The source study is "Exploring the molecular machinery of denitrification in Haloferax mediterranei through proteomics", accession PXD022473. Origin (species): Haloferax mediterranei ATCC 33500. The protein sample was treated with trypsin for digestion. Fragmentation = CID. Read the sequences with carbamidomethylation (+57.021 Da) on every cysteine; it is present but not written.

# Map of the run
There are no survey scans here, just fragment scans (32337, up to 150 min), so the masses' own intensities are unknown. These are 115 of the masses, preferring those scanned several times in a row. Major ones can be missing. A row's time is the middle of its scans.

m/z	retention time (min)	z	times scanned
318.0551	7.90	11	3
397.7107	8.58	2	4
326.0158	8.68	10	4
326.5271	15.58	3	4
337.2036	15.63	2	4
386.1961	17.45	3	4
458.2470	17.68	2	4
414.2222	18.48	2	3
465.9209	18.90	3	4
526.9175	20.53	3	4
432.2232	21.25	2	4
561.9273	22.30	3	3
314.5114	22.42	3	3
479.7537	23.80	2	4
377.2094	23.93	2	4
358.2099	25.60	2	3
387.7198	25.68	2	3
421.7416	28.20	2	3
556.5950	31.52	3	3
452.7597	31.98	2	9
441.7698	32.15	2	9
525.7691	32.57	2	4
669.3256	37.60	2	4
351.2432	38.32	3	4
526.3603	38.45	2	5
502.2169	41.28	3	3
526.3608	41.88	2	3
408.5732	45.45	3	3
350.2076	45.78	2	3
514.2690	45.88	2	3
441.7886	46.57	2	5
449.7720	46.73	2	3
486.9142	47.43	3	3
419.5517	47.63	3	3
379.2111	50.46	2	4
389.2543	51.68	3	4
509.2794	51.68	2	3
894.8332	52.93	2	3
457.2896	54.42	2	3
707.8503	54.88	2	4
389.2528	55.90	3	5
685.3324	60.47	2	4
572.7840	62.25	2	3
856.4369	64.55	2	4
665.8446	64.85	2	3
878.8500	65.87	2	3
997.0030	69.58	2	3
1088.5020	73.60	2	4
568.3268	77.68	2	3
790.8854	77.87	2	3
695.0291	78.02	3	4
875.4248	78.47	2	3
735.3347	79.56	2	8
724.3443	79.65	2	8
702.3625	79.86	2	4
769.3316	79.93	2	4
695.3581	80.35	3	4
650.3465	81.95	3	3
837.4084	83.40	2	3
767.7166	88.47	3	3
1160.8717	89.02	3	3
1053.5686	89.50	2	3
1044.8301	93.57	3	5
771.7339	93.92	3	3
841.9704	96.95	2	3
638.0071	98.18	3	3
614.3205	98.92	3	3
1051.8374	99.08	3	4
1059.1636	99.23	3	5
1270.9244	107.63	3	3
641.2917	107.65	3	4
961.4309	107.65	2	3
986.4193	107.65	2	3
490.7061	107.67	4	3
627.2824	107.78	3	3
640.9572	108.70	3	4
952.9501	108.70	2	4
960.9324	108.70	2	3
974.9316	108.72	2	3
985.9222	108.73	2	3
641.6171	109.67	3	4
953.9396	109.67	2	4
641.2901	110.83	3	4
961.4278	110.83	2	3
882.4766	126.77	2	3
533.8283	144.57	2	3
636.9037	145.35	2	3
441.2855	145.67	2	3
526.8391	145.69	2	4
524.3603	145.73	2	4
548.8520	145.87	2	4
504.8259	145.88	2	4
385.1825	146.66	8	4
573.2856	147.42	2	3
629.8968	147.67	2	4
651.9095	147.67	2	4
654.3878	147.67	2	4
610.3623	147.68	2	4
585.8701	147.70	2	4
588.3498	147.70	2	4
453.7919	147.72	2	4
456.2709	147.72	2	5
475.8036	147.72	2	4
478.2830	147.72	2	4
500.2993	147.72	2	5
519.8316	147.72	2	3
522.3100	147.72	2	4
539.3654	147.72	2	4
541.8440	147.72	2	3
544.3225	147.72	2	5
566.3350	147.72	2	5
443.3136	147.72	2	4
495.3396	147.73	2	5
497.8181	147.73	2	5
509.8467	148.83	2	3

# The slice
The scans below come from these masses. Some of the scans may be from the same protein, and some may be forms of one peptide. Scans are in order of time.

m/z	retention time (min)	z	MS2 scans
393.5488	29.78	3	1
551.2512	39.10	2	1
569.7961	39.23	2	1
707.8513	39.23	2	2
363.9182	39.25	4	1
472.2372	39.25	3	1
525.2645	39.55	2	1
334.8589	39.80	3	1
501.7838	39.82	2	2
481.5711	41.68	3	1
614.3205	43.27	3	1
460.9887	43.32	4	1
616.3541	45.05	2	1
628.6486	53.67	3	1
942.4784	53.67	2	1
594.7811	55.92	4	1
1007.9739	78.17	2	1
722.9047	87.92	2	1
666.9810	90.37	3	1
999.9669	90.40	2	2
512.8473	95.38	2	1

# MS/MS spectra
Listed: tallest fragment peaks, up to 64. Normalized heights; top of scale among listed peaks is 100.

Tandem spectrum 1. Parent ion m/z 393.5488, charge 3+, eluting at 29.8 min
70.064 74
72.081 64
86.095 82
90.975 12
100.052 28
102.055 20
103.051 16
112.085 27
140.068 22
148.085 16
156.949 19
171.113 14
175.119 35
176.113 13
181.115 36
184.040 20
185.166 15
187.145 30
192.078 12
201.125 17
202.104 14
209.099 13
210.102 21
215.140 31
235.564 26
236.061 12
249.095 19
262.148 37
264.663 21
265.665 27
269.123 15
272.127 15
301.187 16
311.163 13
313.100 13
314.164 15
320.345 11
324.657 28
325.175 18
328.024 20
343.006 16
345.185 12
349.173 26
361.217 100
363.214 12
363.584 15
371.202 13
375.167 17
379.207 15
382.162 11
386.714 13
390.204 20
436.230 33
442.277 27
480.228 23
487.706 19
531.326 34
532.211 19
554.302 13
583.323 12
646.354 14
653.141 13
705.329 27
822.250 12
Marked peaks: 70.064 = imm. P, 72.081 = imm. V, 86.095 = imm. L/I, 171.113 = internal AV, 175.119 = y1, 181.115 = y3(2+), 262.148 = y2, 324.657 = b7(2+), 361.217 = y3, 379.207 = b4, 436.230 = b5, 531.326 = y5, 554.302 = y11(2+), 646.354 = y6, 705.329 = b8
Rank 1: AHAVGPDGIVSR
P(correct): 99%
Protein: HVO-0234-like beta-propeller domain-containing protein (HFX_0238, I3R169)

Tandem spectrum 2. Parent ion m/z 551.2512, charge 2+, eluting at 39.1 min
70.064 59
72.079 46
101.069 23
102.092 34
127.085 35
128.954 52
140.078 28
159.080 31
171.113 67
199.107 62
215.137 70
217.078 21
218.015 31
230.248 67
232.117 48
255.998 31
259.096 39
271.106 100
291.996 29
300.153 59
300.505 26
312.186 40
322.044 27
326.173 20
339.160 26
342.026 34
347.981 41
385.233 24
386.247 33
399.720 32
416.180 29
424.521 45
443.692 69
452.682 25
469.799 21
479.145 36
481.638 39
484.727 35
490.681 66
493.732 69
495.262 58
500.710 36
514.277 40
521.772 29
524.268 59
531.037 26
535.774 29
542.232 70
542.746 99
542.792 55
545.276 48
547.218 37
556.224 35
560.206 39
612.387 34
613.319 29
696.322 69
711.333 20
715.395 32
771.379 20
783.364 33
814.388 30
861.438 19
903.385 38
Marked peaks: 70.064 = imm. P, 171.113 = a2, 199.107 = b2, 271.106 = y2, 300.153 = b3, 484.727 = b9(2+), 524.268 = b5-18, 542.232 = precursor-18(2+), 560.206 = y5, 613.319 = b6, 903.385 = y8
Rank 1: TPTLEAMSHD
P(correct): 98%
Protein: ABC transporter permease (lolC, I3R6Q2)

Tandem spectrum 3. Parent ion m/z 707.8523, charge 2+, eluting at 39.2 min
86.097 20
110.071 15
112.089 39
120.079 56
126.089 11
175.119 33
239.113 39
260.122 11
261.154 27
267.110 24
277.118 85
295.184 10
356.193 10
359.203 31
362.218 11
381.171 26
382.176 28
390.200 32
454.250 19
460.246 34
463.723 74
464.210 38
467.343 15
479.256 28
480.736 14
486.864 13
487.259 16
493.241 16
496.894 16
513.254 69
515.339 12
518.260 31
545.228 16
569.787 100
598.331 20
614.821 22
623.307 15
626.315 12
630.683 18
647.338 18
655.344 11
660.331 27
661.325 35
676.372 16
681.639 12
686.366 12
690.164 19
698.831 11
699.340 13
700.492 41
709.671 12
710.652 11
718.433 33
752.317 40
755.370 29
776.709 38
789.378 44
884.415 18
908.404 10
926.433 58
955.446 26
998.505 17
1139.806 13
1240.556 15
Marked peaks: 86.097 = imm. L/I, 110.071 = imm. H, 120.079 = imm. F, 175.119 = y1, 239.113 = internal HE-28, 267.110 = internal HE, 277.118 = b2, 359.203 = y3, 390.200 = b3, 460.246 = y4, 463.723 = y8(2+), 513.254 = y9(2+), 569.787 = y10(2+), 660.331 = y6, 699.340 = precursor-17(2+), 755.370 = b6, 789.378 = y7, 884.415 = b7, 926.433 = y8, 955.446 = b8
Rank 1: FEIVHEEATPSR
P(correct): 99%
Protein: Small ribosomal subunit protein eS24 (rps24E, I3R620)

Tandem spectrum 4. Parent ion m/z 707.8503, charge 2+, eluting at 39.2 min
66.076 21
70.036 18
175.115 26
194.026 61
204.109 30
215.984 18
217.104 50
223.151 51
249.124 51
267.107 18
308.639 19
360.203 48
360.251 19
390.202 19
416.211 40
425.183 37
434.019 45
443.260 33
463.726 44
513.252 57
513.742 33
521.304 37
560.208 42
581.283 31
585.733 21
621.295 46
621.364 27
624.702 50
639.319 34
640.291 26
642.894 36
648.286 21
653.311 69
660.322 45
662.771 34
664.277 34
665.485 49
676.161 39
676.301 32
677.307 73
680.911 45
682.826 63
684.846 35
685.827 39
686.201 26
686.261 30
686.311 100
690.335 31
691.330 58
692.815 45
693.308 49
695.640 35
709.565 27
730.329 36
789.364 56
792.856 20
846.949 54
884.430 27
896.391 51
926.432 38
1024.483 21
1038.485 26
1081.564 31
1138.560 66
The same precursor as scan 3 and at about the same time. The peaks in common include that scan's b3, b7, y6, y7, y8, y8(2+) and y9(2+).
Marked peaks: 249.124 = a2, 390.202 = b3, 463.726 = y8(2+), 513.252 = y9(2+), 660.322 = y6, 789.364 = y7, 884.430 = b7, 926.432 = y8, 1038.485 = b9-18
Rank 1: FEIVHEEATPSR
P(correct): 90%
Protein: Small ribosomal subunit protein eS24 (rps24E, I3R620)

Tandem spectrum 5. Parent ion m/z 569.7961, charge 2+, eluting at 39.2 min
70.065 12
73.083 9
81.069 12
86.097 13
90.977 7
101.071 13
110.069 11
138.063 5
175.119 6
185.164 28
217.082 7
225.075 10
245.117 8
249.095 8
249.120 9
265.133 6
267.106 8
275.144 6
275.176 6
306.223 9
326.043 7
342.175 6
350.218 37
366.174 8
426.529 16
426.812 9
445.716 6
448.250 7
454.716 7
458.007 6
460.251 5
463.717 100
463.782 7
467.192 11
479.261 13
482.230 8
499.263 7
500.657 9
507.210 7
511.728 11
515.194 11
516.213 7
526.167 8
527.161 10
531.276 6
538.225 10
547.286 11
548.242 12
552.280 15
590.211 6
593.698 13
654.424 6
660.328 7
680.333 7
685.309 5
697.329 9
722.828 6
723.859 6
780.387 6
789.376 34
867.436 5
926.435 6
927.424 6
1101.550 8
Relative to scan 4, the neutral mass is about 276.11 Da lighter. The peaks in common include that scan's y6, y7, y8 and y8(2+).
Marked peaks: 70.065 = imm. P, 86.097 = imm. L/I, 110.069 = imm. H, 175.119 = y1, 185.164 = a2, 342.175 = y3-17, 350.218 = b3, 366.174 = internal VHE, 454.716 = y8-18(2+), 460.251 = y4, 463.717 = y8(2+), 479.261 = b4, 660.328 = y6, 780.387 = b7, 789.376 = y7, 926.435 = y8
Rank 1: IVHEEATPSR
P(correct): 99%
Protein: Small ribosomal subunit protein eS24 (rps24E, I3R620)

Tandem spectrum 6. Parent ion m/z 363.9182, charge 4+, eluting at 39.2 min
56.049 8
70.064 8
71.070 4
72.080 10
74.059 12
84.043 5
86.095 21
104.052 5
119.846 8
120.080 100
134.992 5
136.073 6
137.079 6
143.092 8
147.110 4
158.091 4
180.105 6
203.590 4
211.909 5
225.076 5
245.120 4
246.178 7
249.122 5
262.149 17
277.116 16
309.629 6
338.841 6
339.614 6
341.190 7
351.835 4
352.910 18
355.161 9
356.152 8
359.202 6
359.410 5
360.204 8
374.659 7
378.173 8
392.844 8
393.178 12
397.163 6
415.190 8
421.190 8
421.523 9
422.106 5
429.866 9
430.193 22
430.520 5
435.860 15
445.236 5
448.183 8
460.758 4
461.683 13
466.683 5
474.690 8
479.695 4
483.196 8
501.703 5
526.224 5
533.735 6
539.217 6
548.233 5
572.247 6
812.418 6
Marked peaks: 70.064 = imm. P, 72.080 = imm. V, 74.059 = imm. T, 84.043 = imm. E-18, 86.095 = imm. L/I, 120.080 = imm. F, 158.091 = y1-17, 180.105 = y3(2+), 245.120 = y2-17, 249.122 = a2, 262.149 = y2, 277.116 = b2, 341.190 = y3-18, 355.161 = y9(3+), 359.202 = y3, 359.410 = precursor-18(4+), 392.844 = y10(3+), 393.178 = y10(3+) 13C, 397.163 = b6(2+), 435.860 = y11(3+), 461.683 = b7(2+)
Rank 1: FEIVHEEATPSR, carrying a potassium ion in place of a proton (+37.956 Da) at an undetermined site
P(correct): 90%
Protein: Small ribosomal subunit protein eS24 (rps24E, I3R620)

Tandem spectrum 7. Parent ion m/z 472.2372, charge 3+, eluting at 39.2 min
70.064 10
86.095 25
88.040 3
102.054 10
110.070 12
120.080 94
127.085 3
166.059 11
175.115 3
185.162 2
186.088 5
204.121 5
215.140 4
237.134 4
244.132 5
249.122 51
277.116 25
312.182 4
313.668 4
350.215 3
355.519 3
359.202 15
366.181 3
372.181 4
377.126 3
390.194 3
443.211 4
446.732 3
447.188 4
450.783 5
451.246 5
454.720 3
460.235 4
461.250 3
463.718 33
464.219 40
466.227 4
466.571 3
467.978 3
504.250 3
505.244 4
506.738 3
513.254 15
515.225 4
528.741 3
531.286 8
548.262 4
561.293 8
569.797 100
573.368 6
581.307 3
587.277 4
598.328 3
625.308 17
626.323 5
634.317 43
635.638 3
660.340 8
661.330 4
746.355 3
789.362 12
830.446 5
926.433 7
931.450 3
Same neutral mass as scan 3, at another charge and at about the same time. The peaks in common include scan 3's b2, y3, y6, y7, y8, y8(2+), y9(2+) and y10(2+).
Marked peaks: 70.064 = imm. P, 86.095 = imm. L/I, 102.054 = imm. E, 110.070 = imm. H, 120.080 = imm. F, 237.134 = internal VH, 249.122 = a2, 277.116 = b2, 313.668 = b5(2+), 350.215 = internal IVH, 359.202 = y3, 454.720 = y8-18(2+), 463.718 = y8(2+), 466.227 = precursor-18(3+), 504.250 = y9-18(2+), 513.254 = y9(2+), 531.286 = y5, 561.293 = y10-17(2+), 569.797 = y10(2+), 598.328 = a5, 625.308 = y11-18(2+), 626.323 = b5, 634.317 = y11(2+), 660.340 = y6, 789.362 = y7, 926.433 = y8
Rank 1: FEIVHEEATPSR
P(correct): 99%
Protein: Small ribosomal subunit protein eS24 (rps24E, I3R620)

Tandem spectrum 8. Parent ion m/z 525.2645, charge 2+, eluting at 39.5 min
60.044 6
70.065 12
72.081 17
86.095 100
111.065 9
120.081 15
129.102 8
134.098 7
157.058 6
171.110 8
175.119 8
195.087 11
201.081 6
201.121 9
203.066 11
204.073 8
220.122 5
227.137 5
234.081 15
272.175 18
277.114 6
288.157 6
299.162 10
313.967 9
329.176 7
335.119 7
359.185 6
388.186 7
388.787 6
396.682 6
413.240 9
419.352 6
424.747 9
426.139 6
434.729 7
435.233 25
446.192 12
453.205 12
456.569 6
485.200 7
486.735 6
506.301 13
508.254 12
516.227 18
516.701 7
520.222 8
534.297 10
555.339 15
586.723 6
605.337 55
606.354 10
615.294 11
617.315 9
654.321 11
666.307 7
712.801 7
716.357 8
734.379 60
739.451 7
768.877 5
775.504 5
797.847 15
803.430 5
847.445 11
Marked peaks: 60.044 = a1, 70.065 = imm. P, 72.081 = imm. V, 86.095 = imm. L/I, 171.110 = internal AV, 175.119 = y1, 203.066 = b2, 288.157 = a3, 359.185 = y6-17(2+), 413.240 = internal IEAV, 435.233 = y3, 516.227 = b5, 534.297 = y4, 605.337 = y5, 615.294 = b6, 734.379 = y6
Rank 1: SDIEAVYPR
P(correct): 99%
Protein: ABC transporter permease (lolC, I3R6Q2)

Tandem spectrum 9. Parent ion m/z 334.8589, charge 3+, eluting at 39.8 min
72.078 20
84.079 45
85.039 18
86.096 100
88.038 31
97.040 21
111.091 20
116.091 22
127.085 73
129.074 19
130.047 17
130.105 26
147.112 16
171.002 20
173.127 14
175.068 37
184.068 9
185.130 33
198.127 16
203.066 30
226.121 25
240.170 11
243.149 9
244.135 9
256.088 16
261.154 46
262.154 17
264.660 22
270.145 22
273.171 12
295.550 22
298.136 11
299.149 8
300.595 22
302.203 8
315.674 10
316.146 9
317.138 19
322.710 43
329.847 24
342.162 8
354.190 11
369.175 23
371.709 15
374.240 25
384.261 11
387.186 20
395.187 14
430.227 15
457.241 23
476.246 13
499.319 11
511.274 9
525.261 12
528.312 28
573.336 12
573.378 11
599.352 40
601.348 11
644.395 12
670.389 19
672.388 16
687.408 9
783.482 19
Marked peaks: 84.079 = imm. K-17, 86.096 = imm. L/I, 88.038 = a1, 147.112 = y1, 175.068 = a2, 203.066 = b2, 261.154 = y2, 264.660 = y4-17(2+), 273.171 = y4(2+), 298.136 = b3-18, 316.146 = b3, 369.175 = b4-18, 371.709 = b7(2+), 374.240 = y3, 387.186 = b4, 528.312 = y4-17, 599.352 = y5-17, 670.389 = y6-17, 687.408 = y6, 783.482 = y7-17
Rank 1: DSLAAK[+43.0058]LNK
P(correct): 90%
Protein: Small ribosomal subunit protein eS24 (rps24E, I3R620)

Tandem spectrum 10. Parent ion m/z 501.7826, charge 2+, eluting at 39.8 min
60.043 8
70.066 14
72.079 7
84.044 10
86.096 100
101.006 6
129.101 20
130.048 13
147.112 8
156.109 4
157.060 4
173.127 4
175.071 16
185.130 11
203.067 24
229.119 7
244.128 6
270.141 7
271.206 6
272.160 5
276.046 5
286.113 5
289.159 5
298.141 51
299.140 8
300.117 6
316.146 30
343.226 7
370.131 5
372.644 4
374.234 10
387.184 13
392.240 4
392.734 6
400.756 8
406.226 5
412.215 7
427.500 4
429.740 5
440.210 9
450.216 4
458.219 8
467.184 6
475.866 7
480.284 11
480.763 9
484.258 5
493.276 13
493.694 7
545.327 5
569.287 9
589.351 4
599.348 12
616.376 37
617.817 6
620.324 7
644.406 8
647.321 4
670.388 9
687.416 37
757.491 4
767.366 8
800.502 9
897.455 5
The same neutral mass as scan 9, at another charge and at about the same time. Recurring here: that scan's b2, b3, b4, y1, y3 and y6.
Marked peaks: 60.043 = imm. S, 86.096 = imm. L/I, 129.101 = y1-18, 147.112 = y1, 175.071 = a2, 185.130 = internal LA, 203.067 = b2, 244.128 = y2-17, 272.160 = internal SLA, 298.141 = b3-18, 316.146 = b3, 374.234 = y3, 387.184 = b4, 392.240 = y7-17(2+), 400.756 = y7(2+), 440.210 = b5-18, 458.219 = b5, 493.276 = precursor-17(2+), 599.348 = y5-17, 616.376 = y5, 670.388 = y6-17, 687.416 = y6, 800.502 = y7
Rank 1: DSLAAK[+43.0058]LNK
P(correct): 90%
Protein: Small ribosomal subunit protein eS24 (rps24E, I3R620)

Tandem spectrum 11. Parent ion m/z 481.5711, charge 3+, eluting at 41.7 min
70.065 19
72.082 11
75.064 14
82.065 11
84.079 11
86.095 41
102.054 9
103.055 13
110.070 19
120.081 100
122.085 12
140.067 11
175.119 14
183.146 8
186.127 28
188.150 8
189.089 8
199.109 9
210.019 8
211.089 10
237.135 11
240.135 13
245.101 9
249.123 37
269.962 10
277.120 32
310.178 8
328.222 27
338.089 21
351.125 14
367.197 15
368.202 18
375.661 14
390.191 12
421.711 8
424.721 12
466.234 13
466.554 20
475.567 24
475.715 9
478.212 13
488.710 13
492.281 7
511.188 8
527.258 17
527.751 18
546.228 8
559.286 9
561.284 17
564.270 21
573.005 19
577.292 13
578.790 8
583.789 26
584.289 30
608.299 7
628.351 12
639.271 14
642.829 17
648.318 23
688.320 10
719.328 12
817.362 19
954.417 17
Against scan 3, the neutral mass is about 28.00 Da heavier. Shared peaks include that scan's b2 and y1. Shifted by that mass, divided by the ion's charge: that scan's y6 to 688.320, y7 to 817.362, y8 to 954.417, y9(2+) to 527.258, y10(2+) to 583.789.
Marked peaks: 70.065 = imm. P, 72.082 = imm. V, 86.095 = imm. L/I, 102.054 = imm. E, 110.070 = imm. H, 120.081 = imm. F, 175.119 = y1, 249.123 = a2, 277.120 = b2, 475.567 = precursor-18(3+), 527.258 = y9(2+), 559.286 = y5, 583.789 = y10(2+), 584.289 = y10(2+) 13C, 648.318 = y11(2+), 688.320 = y6, 817.362 = y7, 954.417 = y8
Rank 1: FEIVHEEATPS[+27.9949]R
P(correct): 65%
Could also be: FEIVHEEAT[+27.9949]PSR 25%
Protein: Small ribosomal subunit protein eS24 (rps24E, I3R620)

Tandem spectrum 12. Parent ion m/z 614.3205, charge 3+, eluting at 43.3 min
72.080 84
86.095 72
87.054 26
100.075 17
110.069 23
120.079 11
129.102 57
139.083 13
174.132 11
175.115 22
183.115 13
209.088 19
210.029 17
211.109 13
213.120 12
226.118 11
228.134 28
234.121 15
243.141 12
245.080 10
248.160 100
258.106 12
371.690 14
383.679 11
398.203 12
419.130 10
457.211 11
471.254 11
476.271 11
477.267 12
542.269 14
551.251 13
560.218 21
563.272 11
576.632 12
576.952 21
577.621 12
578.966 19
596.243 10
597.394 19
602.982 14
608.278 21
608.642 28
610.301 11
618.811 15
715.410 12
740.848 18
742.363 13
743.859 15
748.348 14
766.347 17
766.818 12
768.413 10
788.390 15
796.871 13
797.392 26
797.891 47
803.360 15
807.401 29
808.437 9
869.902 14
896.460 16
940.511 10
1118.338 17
Marked peaks: 72.080 = imm. V, 86.095 = imm. L/I, 87.054 = imm. N, 110.069 = imm. H, 129.102 = y1-18, 211.109 = b2-17, 228.134 = b2, 248.160 = y2, 371.690 = y6(2+), 471.254 = b4, 476.271 = y4, 608.642 = precursor-17(3+), 610.301 = b11-17(2+), 618.811 = b11(2+), 742.363 = y6, 788.390 = b14-18(2+), 797.392 = b14(2+), 797.891 = b14(2+) 13C, 807.401 = y14(2+), 940.511 = y8
Rank 1: LNKDSDEVVVHELDTK
P(correct): 90%
Protein: Small ribosomal subunit protein eS24 (rps24E, I3R620)

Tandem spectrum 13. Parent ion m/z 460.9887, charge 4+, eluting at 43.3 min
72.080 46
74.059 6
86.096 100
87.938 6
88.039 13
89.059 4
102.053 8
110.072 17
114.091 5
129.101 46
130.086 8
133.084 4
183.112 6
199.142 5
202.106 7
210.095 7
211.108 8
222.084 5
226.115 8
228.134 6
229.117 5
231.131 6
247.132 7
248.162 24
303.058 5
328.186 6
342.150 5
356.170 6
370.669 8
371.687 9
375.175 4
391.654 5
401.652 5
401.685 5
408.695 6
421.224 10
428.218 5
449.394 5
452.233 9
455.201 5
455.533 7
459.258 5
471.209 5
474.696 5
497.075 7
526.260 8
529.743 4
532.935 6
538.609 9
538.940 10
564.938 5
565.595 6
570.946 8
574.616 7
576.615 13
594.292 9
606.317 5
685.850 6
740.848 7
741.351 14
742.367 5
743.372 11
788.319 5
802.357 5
Same neutral mass as scan 12, in a different charge state and at about the same time. Recurring here: that scan's b2, y2, y6 and y6(2+).
Marked peaks: 72.080 = imm. V, 74.059 = y1(2+), 86.096 = imm. L/I, 88.039 = imm. D, 102.053 = imm. E, 110.072 = imm. H, 129.101 = y1-18, 130.086 = y1-17, 199.142 = internal VV, 211.108 = b2-17, 228.134 = b2, 229.117 = internal EV, 231.131 = y2-17, 248.162 = y2, 328.186 = internal EVV, 371.687 = y6(2+), 401.685 = b7(2+), 421.224 = y7(2+), 538.609 = y14(3+), 538.940 = y14(3+) 13C, 576.615 = y15(3+), 685.850 = y12(2+), 742.367 = y6, 802.357 = b7
Rank 1: LNKDSDEVVVHELDTK
P(correct): 99%
Protein: Small ribosomal subunit protein eS24 (rps24E, I3R620)

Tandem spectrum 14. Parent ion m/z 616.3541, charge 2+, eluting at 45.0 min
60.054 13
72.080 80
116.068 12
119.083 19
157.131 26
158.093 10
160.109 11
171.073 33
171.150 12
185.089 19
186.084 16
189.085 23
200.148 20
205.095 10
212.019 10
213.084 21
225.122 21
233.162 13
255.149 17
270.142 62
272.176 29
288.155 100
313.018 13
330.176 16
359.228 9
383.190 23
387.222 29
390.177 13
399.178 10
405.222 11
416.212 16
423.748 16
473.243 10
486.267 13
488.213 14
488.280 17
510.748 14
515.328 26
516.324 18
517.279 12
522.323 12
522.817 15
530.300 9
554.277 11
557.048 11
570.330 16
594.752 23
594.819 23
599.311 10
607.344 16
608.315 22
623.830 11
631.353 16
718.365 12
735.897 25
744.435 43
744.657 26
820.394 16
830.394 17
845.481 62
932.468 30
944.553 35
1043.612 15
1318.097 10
Marked peaks: 72.080 = imm. V, 158.093 = y1-17, 171.073 = b2-18, 189.085 = b2, 270.142 = b3-18, 288.155 = b3, 359.228 = a4, 387.222 = b4, 488.280 = b5, 515.328 = y5, 522.323 = y10(2+), 599.311 = b6-17, 607.344 = precursor-18(2+), 744.435 = y7, 845.481 = y8, 944.553 = y9, 1043.612 = y10
Rank 1: TSVVTQTGLAVR
P(correct): 90%
Protein: ABC transporter permease (lolC, I3R6Q2)

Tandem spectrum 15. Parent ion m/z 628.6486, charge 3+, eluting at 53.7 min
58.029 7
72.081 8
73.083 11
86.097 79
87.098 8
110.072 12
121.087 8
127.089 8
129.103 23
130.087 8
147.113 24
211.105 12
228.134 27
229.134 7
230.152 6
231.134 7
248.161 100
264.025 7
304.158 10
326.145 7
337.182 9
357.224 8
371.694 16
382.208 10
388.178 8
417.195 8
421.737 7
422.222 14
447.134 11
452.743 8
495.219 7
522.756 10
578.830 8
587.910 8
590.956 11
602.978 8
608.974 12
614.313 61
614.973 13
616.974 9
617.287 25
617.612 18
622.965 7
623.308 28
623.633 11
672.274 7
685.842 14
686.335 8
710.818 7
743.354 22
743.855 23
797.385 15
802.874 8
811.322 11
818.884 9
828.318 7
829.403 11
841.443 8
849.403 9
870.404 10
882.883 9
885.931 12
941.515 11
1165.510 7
Against scan 12, the neutral mass is about 42.98 Da heavier. Recurring here: scan 12's b2, y2 and y6(2+). Moved by the same mass, divided by the ion's charge: scan 12's b14(2+) to 818.884.
Marked peaks: 72.081 = imm. V, 86.097 = imm. L/I, 110.072 = imm. H, 129.103 = y1-18, 130.087 = y1-17, 147.113 = y1, 211.105 = b2-17, 228.134 = b2, 230.152 = y2-18, 231.134 = y2-17, 248.161 = y2, 371.694 = y6(2+), 382.208 = b3-17, 447.134 = internal DSDE, 495.219 = internal HELD, 590.956 = y15(3+), 622.965 = precursor-17(3+), 685.842 = y12(2+), 743.354 = y13(2+), 743.855 = y13(2+) 13C, 818.884 = b14(2+), 841.443 = y7, 885.931 = y15(2+)
Rank 1: LNK[+43.0058]DSDEVVVHELDTK
P(correct): 90%
Protein: Small ribosomal subunit protein eS24 (rps24E, I3R620)

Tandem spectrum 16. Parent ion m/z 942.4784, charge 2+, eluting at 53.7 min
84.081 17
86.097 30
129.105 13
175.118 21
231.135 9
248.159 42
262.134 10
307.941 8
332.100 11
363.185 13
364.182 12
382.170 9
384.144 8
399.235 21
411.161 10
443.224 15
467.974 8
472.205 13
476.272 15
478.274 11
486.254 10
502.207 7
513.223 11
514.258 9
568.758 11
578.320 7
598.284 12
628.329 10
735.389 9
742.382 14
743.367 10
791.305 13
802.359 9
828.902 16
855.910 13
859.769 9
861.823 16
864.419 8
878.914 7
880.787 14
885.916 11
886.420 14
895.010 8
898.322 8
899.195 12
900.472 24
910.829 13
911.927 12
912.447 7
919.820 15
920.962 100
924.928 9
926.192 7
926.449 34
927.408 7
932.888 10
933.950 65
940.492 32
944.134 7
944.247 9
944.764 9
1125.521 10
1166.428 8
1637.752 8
The same neutral mass as scan 15, in a different charge state and at about the same time. Shared peaks include scan 15's y2, y13(2+) and y15(2+).
Marked peaks: 84.081 = imm. K-17, 86.097 = imm. L/I, 231.135 = y2-17, 248.159 = y2, 363.185 = y3, 399.235 = b3, 476.272 = y4, 514.258 = b4, 742.382 = y6, 743.367 = y13(2+), 828.902 = y14(2+), 885.916 = y15(2+), 886.420 = y15(2+) 13C, 927.408 = b8-17, 933.950 = precursor-17(2+), 940.492 = y8, 1125.521 = b10-17
Rank 1: LNK[+43.0058]DSDEVVVHELDTK
P(correct): 90%
Protein: Small ribosomal subunit protein eS24 (rps24E, I3R620)

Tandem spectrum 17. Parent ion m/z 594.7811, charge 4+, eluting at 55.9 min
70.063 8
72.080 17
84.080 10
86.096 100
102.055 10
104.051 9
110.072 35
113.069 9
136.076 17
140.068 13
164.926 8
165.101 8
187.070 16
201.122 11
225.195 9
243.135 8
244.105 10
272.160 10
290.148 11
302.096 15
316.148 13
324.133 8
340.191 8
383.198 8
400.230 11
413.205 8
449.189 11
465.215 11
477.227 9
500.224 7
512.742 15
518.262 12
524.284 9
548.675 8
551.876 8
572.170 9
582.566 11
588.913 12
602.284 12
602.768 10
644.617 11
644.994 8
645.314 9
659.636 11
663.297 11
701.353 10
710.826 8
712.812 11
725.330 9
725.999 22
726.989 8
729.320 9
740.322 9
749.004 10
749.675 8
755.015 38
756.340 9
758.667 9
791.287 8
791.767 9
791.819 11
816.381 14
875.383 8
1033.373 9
Marked peaks: 70.063 = imm. P, 72.080 = imm. V, 86.096 = imm. L/I, 102.055 = imm. E, 110.072 = imm. H, 187.070 = internal EG, 201.122 = b2, 272.160 = internal GLT, 302.096 = internal DEG, 316.148 = b3, 383.198 = y4-17, 400.230 = y4, 477.227 = y9(2+), 512.742 = y10(2+), 602.284 = y6, 659.636 = b19(3+), 701.353 = y7, 712.812 = y14(2+), 725.999 = y21(3+), 755.015 = y22(3+), 816.381 = y8
Rank 1: ISDEGLTHVGLDDAHDVSDPAGR
P(correct): 90%
Protein: HVO-0234-like beta-propeller domain-containing protein (HFX_0238, I3R169)

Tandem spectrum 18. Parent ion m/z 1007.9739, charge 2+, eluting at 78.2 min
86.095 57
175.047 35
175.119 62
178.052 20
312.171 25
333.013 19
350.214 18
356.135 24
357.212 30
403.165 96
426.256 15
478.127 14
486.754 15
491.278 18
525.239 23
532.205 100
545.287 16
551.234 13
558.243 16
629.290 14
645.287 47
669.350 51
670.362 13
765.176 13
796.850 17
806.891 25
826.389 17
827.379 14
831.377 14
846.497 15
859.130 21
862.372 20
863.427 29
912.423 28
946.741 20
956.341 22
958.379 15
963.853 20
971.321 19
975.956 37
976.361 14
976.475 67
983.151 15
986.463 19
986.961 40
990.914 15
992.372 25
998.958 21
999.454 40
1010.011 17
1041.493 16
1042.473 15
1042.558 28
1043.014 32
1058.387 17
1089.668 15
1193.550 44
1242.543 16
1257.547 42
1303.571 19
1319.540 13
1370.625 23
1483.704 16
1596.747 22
Marked peaks: 86.095 = imm. L/I, 175.119 = y1, 403.165 = b3, 532.205 = b4, 629.290 = y10(2+), 645.287 = b5, 669.350 = y5, 806.891 = y13(2+), 863.427 = y14(2+), 912.423 = y7, 998.958 = precursor-18(2+), 999.454 = precursor-17(2+), 1041.493 = y8, 1193.550 = y10-64, 1257.547 = y10, 1370.625 = y11, 1483.704 = y12
Rank 1: [+43.0058]-MDIEIISEEENPM[+15.9949]LHR
P(correct): 90%
Protein: Small ribosomal subunit protein eS24 (rps24E, I3R620)

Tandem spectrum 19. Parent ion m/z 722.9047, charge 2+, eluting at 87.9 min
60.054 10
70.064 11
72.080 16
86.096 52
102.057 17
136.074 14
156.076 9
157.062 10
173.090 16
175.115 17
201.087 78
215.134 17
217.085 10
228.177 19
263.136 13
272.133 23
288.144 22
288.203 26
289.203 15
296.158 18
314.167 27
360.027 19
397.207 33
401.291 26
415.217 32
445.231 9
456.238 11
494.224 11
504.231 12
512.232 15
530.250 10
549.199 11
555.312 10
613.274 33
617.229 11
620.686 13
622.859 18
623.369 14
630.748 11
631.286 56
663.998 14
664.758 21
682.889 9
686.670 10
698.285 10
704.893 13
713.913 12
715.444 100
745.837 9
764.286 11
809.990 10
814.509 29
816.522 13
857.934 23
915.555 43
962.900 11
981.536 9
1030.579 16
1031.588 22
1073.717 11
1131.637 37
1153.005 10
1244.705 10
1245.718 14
Marked peaks: 72.080 = imm. V, 86.096 = imm. L/I, 102.057 = a1, 173.090 = a2, 175.115 = y1, 201.087 = b2, 288.203 = y2, 296.158 = b3-18, 314.167 = b3, 397.207 = b4-18, 401.291 = y3, 415.217 = b4, 512.232 = b5-18, 530.250 = b5, 613.274 = b6-18, 622.859 = y11(2+), 631.286 = b6, 715.444 = y6, 814.509 = y7, 915.555 = y8, 1030.579 = y9, 1131.637 = y10, 1244.705 = y11, 1245.718 = y11 13C
Rank 1: EALTDTVSNLILR
P(correct): 99%
Protein: DNA-binding protein (cheY, I3R432)

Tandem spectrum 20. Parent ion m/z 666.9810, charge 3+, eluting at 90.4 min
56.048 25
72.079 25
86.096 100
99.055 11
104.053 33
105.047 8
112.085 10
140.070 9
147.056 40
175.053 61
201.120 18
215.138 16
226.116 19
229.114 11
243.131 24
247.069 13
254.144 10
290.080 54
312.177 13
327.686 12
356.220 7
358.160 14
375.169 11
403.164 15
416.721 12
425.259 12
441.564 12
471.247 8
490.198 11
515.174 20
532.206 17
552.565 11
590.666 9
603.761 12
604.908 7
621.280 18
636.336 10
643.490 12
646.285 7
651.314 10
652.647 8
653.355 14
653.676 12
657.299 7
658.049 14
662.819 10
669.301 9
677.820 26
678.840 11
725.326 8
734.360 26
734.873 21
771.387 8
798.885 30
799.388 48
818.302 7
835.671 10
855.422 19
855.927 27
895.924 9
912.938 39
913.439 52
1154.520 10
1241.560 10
Compared with scan 18, this peptide measures about 16.01 Da lighter. The peaks in common include scan 18's b3 and b4. Moved by the same mass, divided by the ion's charge: scan 18's y10 to 1241.560, y10(2+) to 621.280, y13(2+) to 798.885, y14(2+) to 855.422.
Marked peaks: 86.096 = imm. L/I, 104.053 = imm. M, 112.085 = imm. R-17, 147.056 = a1, 175.053 = b1, 215.138 = internal IE-28, 243.131 = internal IE, 290.080 = b2, 312.177 = y2, 356.220 = internal IEI, 358.160 = internal DIE, 375.169 = a3, 403.164 = b3, 425.259 = y3, 471.247 = internal DIEI, 532.206 = b4, 621.280 = y10(2+), 636.336 = y5-17, 653.355 = y5, 669.301 = y11-17(2+), 677.820 = y11(2+), 734.360 = y12(2+), 798.885 = y13(2+), 799.388 = y13(2+) 13C, 855.422 = y14(2+), 855.927 = y14(2+) 13C, 912.938 = y15(2+), 913.439 = y15(2+) 13C, 1154.520 = y9, 1241.560 = y10
Rank 1: [+43.0058]-MDIEIISEEENPMLHR
P(correct): 90%
Protein: Small ribosomal subunit protein eS24 (rps24E, I3R620)

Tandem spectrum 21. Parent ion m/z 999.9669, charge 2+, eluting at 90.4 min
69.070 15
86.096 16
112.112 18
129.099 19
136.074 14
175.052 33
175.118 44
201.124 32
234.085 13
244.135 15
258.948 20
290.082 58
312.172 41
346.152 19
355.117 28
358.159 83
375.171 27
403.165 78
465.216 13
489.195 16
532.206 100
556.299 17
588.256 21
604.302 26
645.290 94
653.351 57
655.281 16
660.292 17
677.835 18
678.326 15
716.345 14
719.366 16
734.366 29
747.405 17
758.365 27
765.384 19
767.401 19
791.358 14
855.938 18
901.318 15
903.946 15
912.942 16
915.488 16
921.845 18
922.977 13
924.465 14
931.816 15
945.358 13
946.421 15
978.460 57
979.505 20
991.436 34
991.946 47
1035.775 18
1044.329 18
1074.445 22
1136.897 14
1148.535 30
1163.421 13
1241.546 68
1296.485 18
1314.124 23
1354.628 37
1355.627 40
Same neutral mass as scan 20, in a different charge state and at about the same time. Shared peaks include scan 20's b3, b4, y2, y5, y10, y11(2+), y12(2+) and y15(2+).
Marked peaks: 86.096 = imm. L/I, 175.052 = b1, 175.118 = y1, 201.124 = internal IS, 290.082 = b2, 312.172 = y2, 358.159 = internal DIE, 375.171 = a3, 403.165 = b3, 532.206 = b4, 556.299 = y4, 645.290 = b5, 653.351 = y5, 677.835 = y11(2+), 734.366 = y12(2+), 758.365 = b6, 767.401 = y6, 903.946 = y15-18(2+), 912.942 = y15(2+), 991.436 = precursor-17(2+), 991.946 = precursor-17(2+) 13C, 1241.546 = y10, 1354.628 = y11, 1355.627 = y11 13C
Rank 1: [+43.0058]-MDIEIISEEENPMLHR
P(correct): 90%
Protein: Small ribosomal subunit protein eS24 (rps24E, I3R620)

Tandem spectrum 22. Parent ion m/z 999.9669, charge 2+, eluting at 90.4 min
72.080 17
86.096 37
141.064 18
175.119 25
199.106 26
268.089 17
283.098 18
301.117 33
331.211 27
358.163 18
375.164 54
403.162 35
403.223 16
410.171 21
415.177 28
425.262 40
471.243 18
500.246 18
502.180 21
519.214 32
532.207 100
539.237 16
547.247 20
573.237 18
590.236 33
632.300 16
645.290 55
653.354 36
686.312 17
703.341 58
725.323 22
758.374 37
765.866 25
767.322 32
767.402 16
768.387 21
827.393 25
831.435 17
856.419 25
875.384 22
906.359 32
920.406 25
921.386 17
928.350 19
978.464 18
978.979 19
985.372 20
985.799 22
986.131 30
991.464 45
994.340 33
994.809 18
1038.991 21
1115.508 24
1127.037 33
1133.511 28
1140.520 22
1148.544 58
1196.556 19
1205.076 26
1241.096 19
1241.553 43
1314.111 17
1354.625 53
Same precursor as scan 21 and at about the same time. The peaks in common include scan 21's b3, b4, b5, b6, y1, y5, y6 and y10.
Marked peaks: 86.096 = imm. L/I, 175.119 = y1, 358.163 = internal DIE, 403.162 = b3, 425.262 = y3, 471.243 = internal DIEI, 502.180 = internal EEEN, 532.207 = b4, 645.290 = b5, 653.354 = y5, 758.374 = b6, 767.402 = y6, 827.393 = b7-18, 1241.553 = y10
Rank 1: [+43.0058]-MDIEIISEEENPMLHR
P(correct): 85%
Protein: Small ribosomal subunit protein eS24 (rps24E, I3R620)

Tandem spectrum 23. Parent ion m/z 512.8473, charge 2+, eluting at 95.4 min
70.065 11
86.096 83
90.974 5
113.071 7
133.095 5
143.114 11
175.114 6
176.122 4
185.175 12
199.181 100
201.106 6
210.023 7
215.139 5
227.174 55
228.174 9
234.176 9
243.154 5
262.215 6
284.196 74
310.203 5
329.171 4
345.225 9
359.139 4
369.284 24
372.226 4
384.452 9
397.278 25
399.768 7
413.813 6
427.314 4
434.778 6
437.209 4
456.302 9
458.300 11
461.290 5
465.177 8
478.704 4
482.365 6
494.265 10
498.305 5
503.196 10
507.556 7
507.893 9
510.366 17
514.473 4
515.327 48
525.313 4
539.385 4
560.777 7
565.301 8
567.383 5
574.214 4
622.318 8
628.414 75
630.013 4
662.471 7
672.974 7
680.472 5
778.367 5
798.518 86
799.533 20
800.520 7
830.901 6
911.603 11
Marked peaks: 86.096 = imm. L/I, 199.181 = a2, 227.174 = b2, 284.196 = b3, 345.225 = y3, 369.284 = a4, 397.278 = b4, 399.768 = y8(2+), 456.302 = y9(2+), 458.300 = y4, 498.305 = y5-17, 510.366 = b5, 515.327 = y5, 567.383 = b6, 628.414 = y6, 662.471 = b7-18, 680.472 = b7, 798.518 = y8, 911.603 = y9
Rank 1: LLGILGLAVR
P(correct): 99%
Protein: ABC transporter permease (lolC, I3R6Q2)

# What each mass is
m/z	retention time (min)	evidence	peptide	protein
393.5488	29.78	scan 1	AHAVGPDGIVSR	HVO-0234-like beta-propeller domain-containing protein (I3R169)
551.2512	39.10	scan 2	TPTLEAMSHD	lolC
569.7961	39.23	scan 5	IVHEEATPSR	rps24E
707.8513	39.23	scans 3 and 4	FEIVHEEATPSR	rps24E
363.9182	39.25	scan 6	FEIVHEEATPSR with a potassium ion in place of a proton (+37.956 Da) (unlocalised)	rps24E
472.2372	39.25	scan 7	FEIVHEEATPSR	rps24E
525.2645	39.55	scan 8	SDIEAVYPR	lolC
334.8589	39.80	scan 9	DSLAAK[+43.0058]LNK	rps24E
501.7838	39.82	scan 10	DSLAAK[+43.0058]LNK	rps24E
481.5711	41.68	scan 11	FEIVHEEATPS[+27.9949]R (site uncertain)	rps24E
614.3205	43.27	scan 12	LNKDSDEVVVHELDTK	rps24E
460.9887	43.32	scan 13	LNKDSDEVVVHELDTK	rps24E
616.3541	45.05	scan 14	TSVVTQTGLAVR	lolC
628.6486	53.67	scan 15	LNK[+43.0058]DSDEVVVHELDTK	rps24E
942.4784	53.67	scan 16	LNK[+43.0058]DSDEVVVHELDTK	rps24E
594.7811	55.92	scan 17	ISDEGLTHVGLDDAHDVSDPAGR	HVO-0234-like beta-propeller domain-containing protein (I3R169)
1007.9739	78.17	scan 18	[+43.0058]-MDIEIISEEENPM[+15.9949]LHR	rps24E
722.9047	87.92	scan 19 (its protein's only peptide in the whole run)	EALTDTVSNLILR	cheY (rests on one peptide)
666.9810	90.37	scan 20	[+43.0058]-MDIEIISEEENPMLHR	rps24E
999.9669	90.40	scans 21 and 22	[+43.0058]-MDIEIISEEENPMLHR	rps24E
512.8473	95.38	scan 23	LLGILGLAVR	lolC

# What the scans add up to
- Scans 1 and 17: 2 peptides of HVO-0234-like beta-propeller domain-containing protein (HFX_0238, I3R169). These scans cover residues 139-161 and 203-214 of its 273 residues.
- Scans 2, 8, 14 and 23: 4 peptides of ABC transporter permease (lolC, I3R6Q2). These scans cover residues 7-16, 254-274 and 404-413 of its 413 residues.
- Scans 3, 4, 5, 6, 7, 9, 10, 11, 12, 13, 15, 16, 18, 20, 21 and 22: 5 peptides of Small ribosomal subunit protein eS24 (rps24E, I3R620). These scans cover residues 1-16, 21-32 and 37-58 of its 101 residues.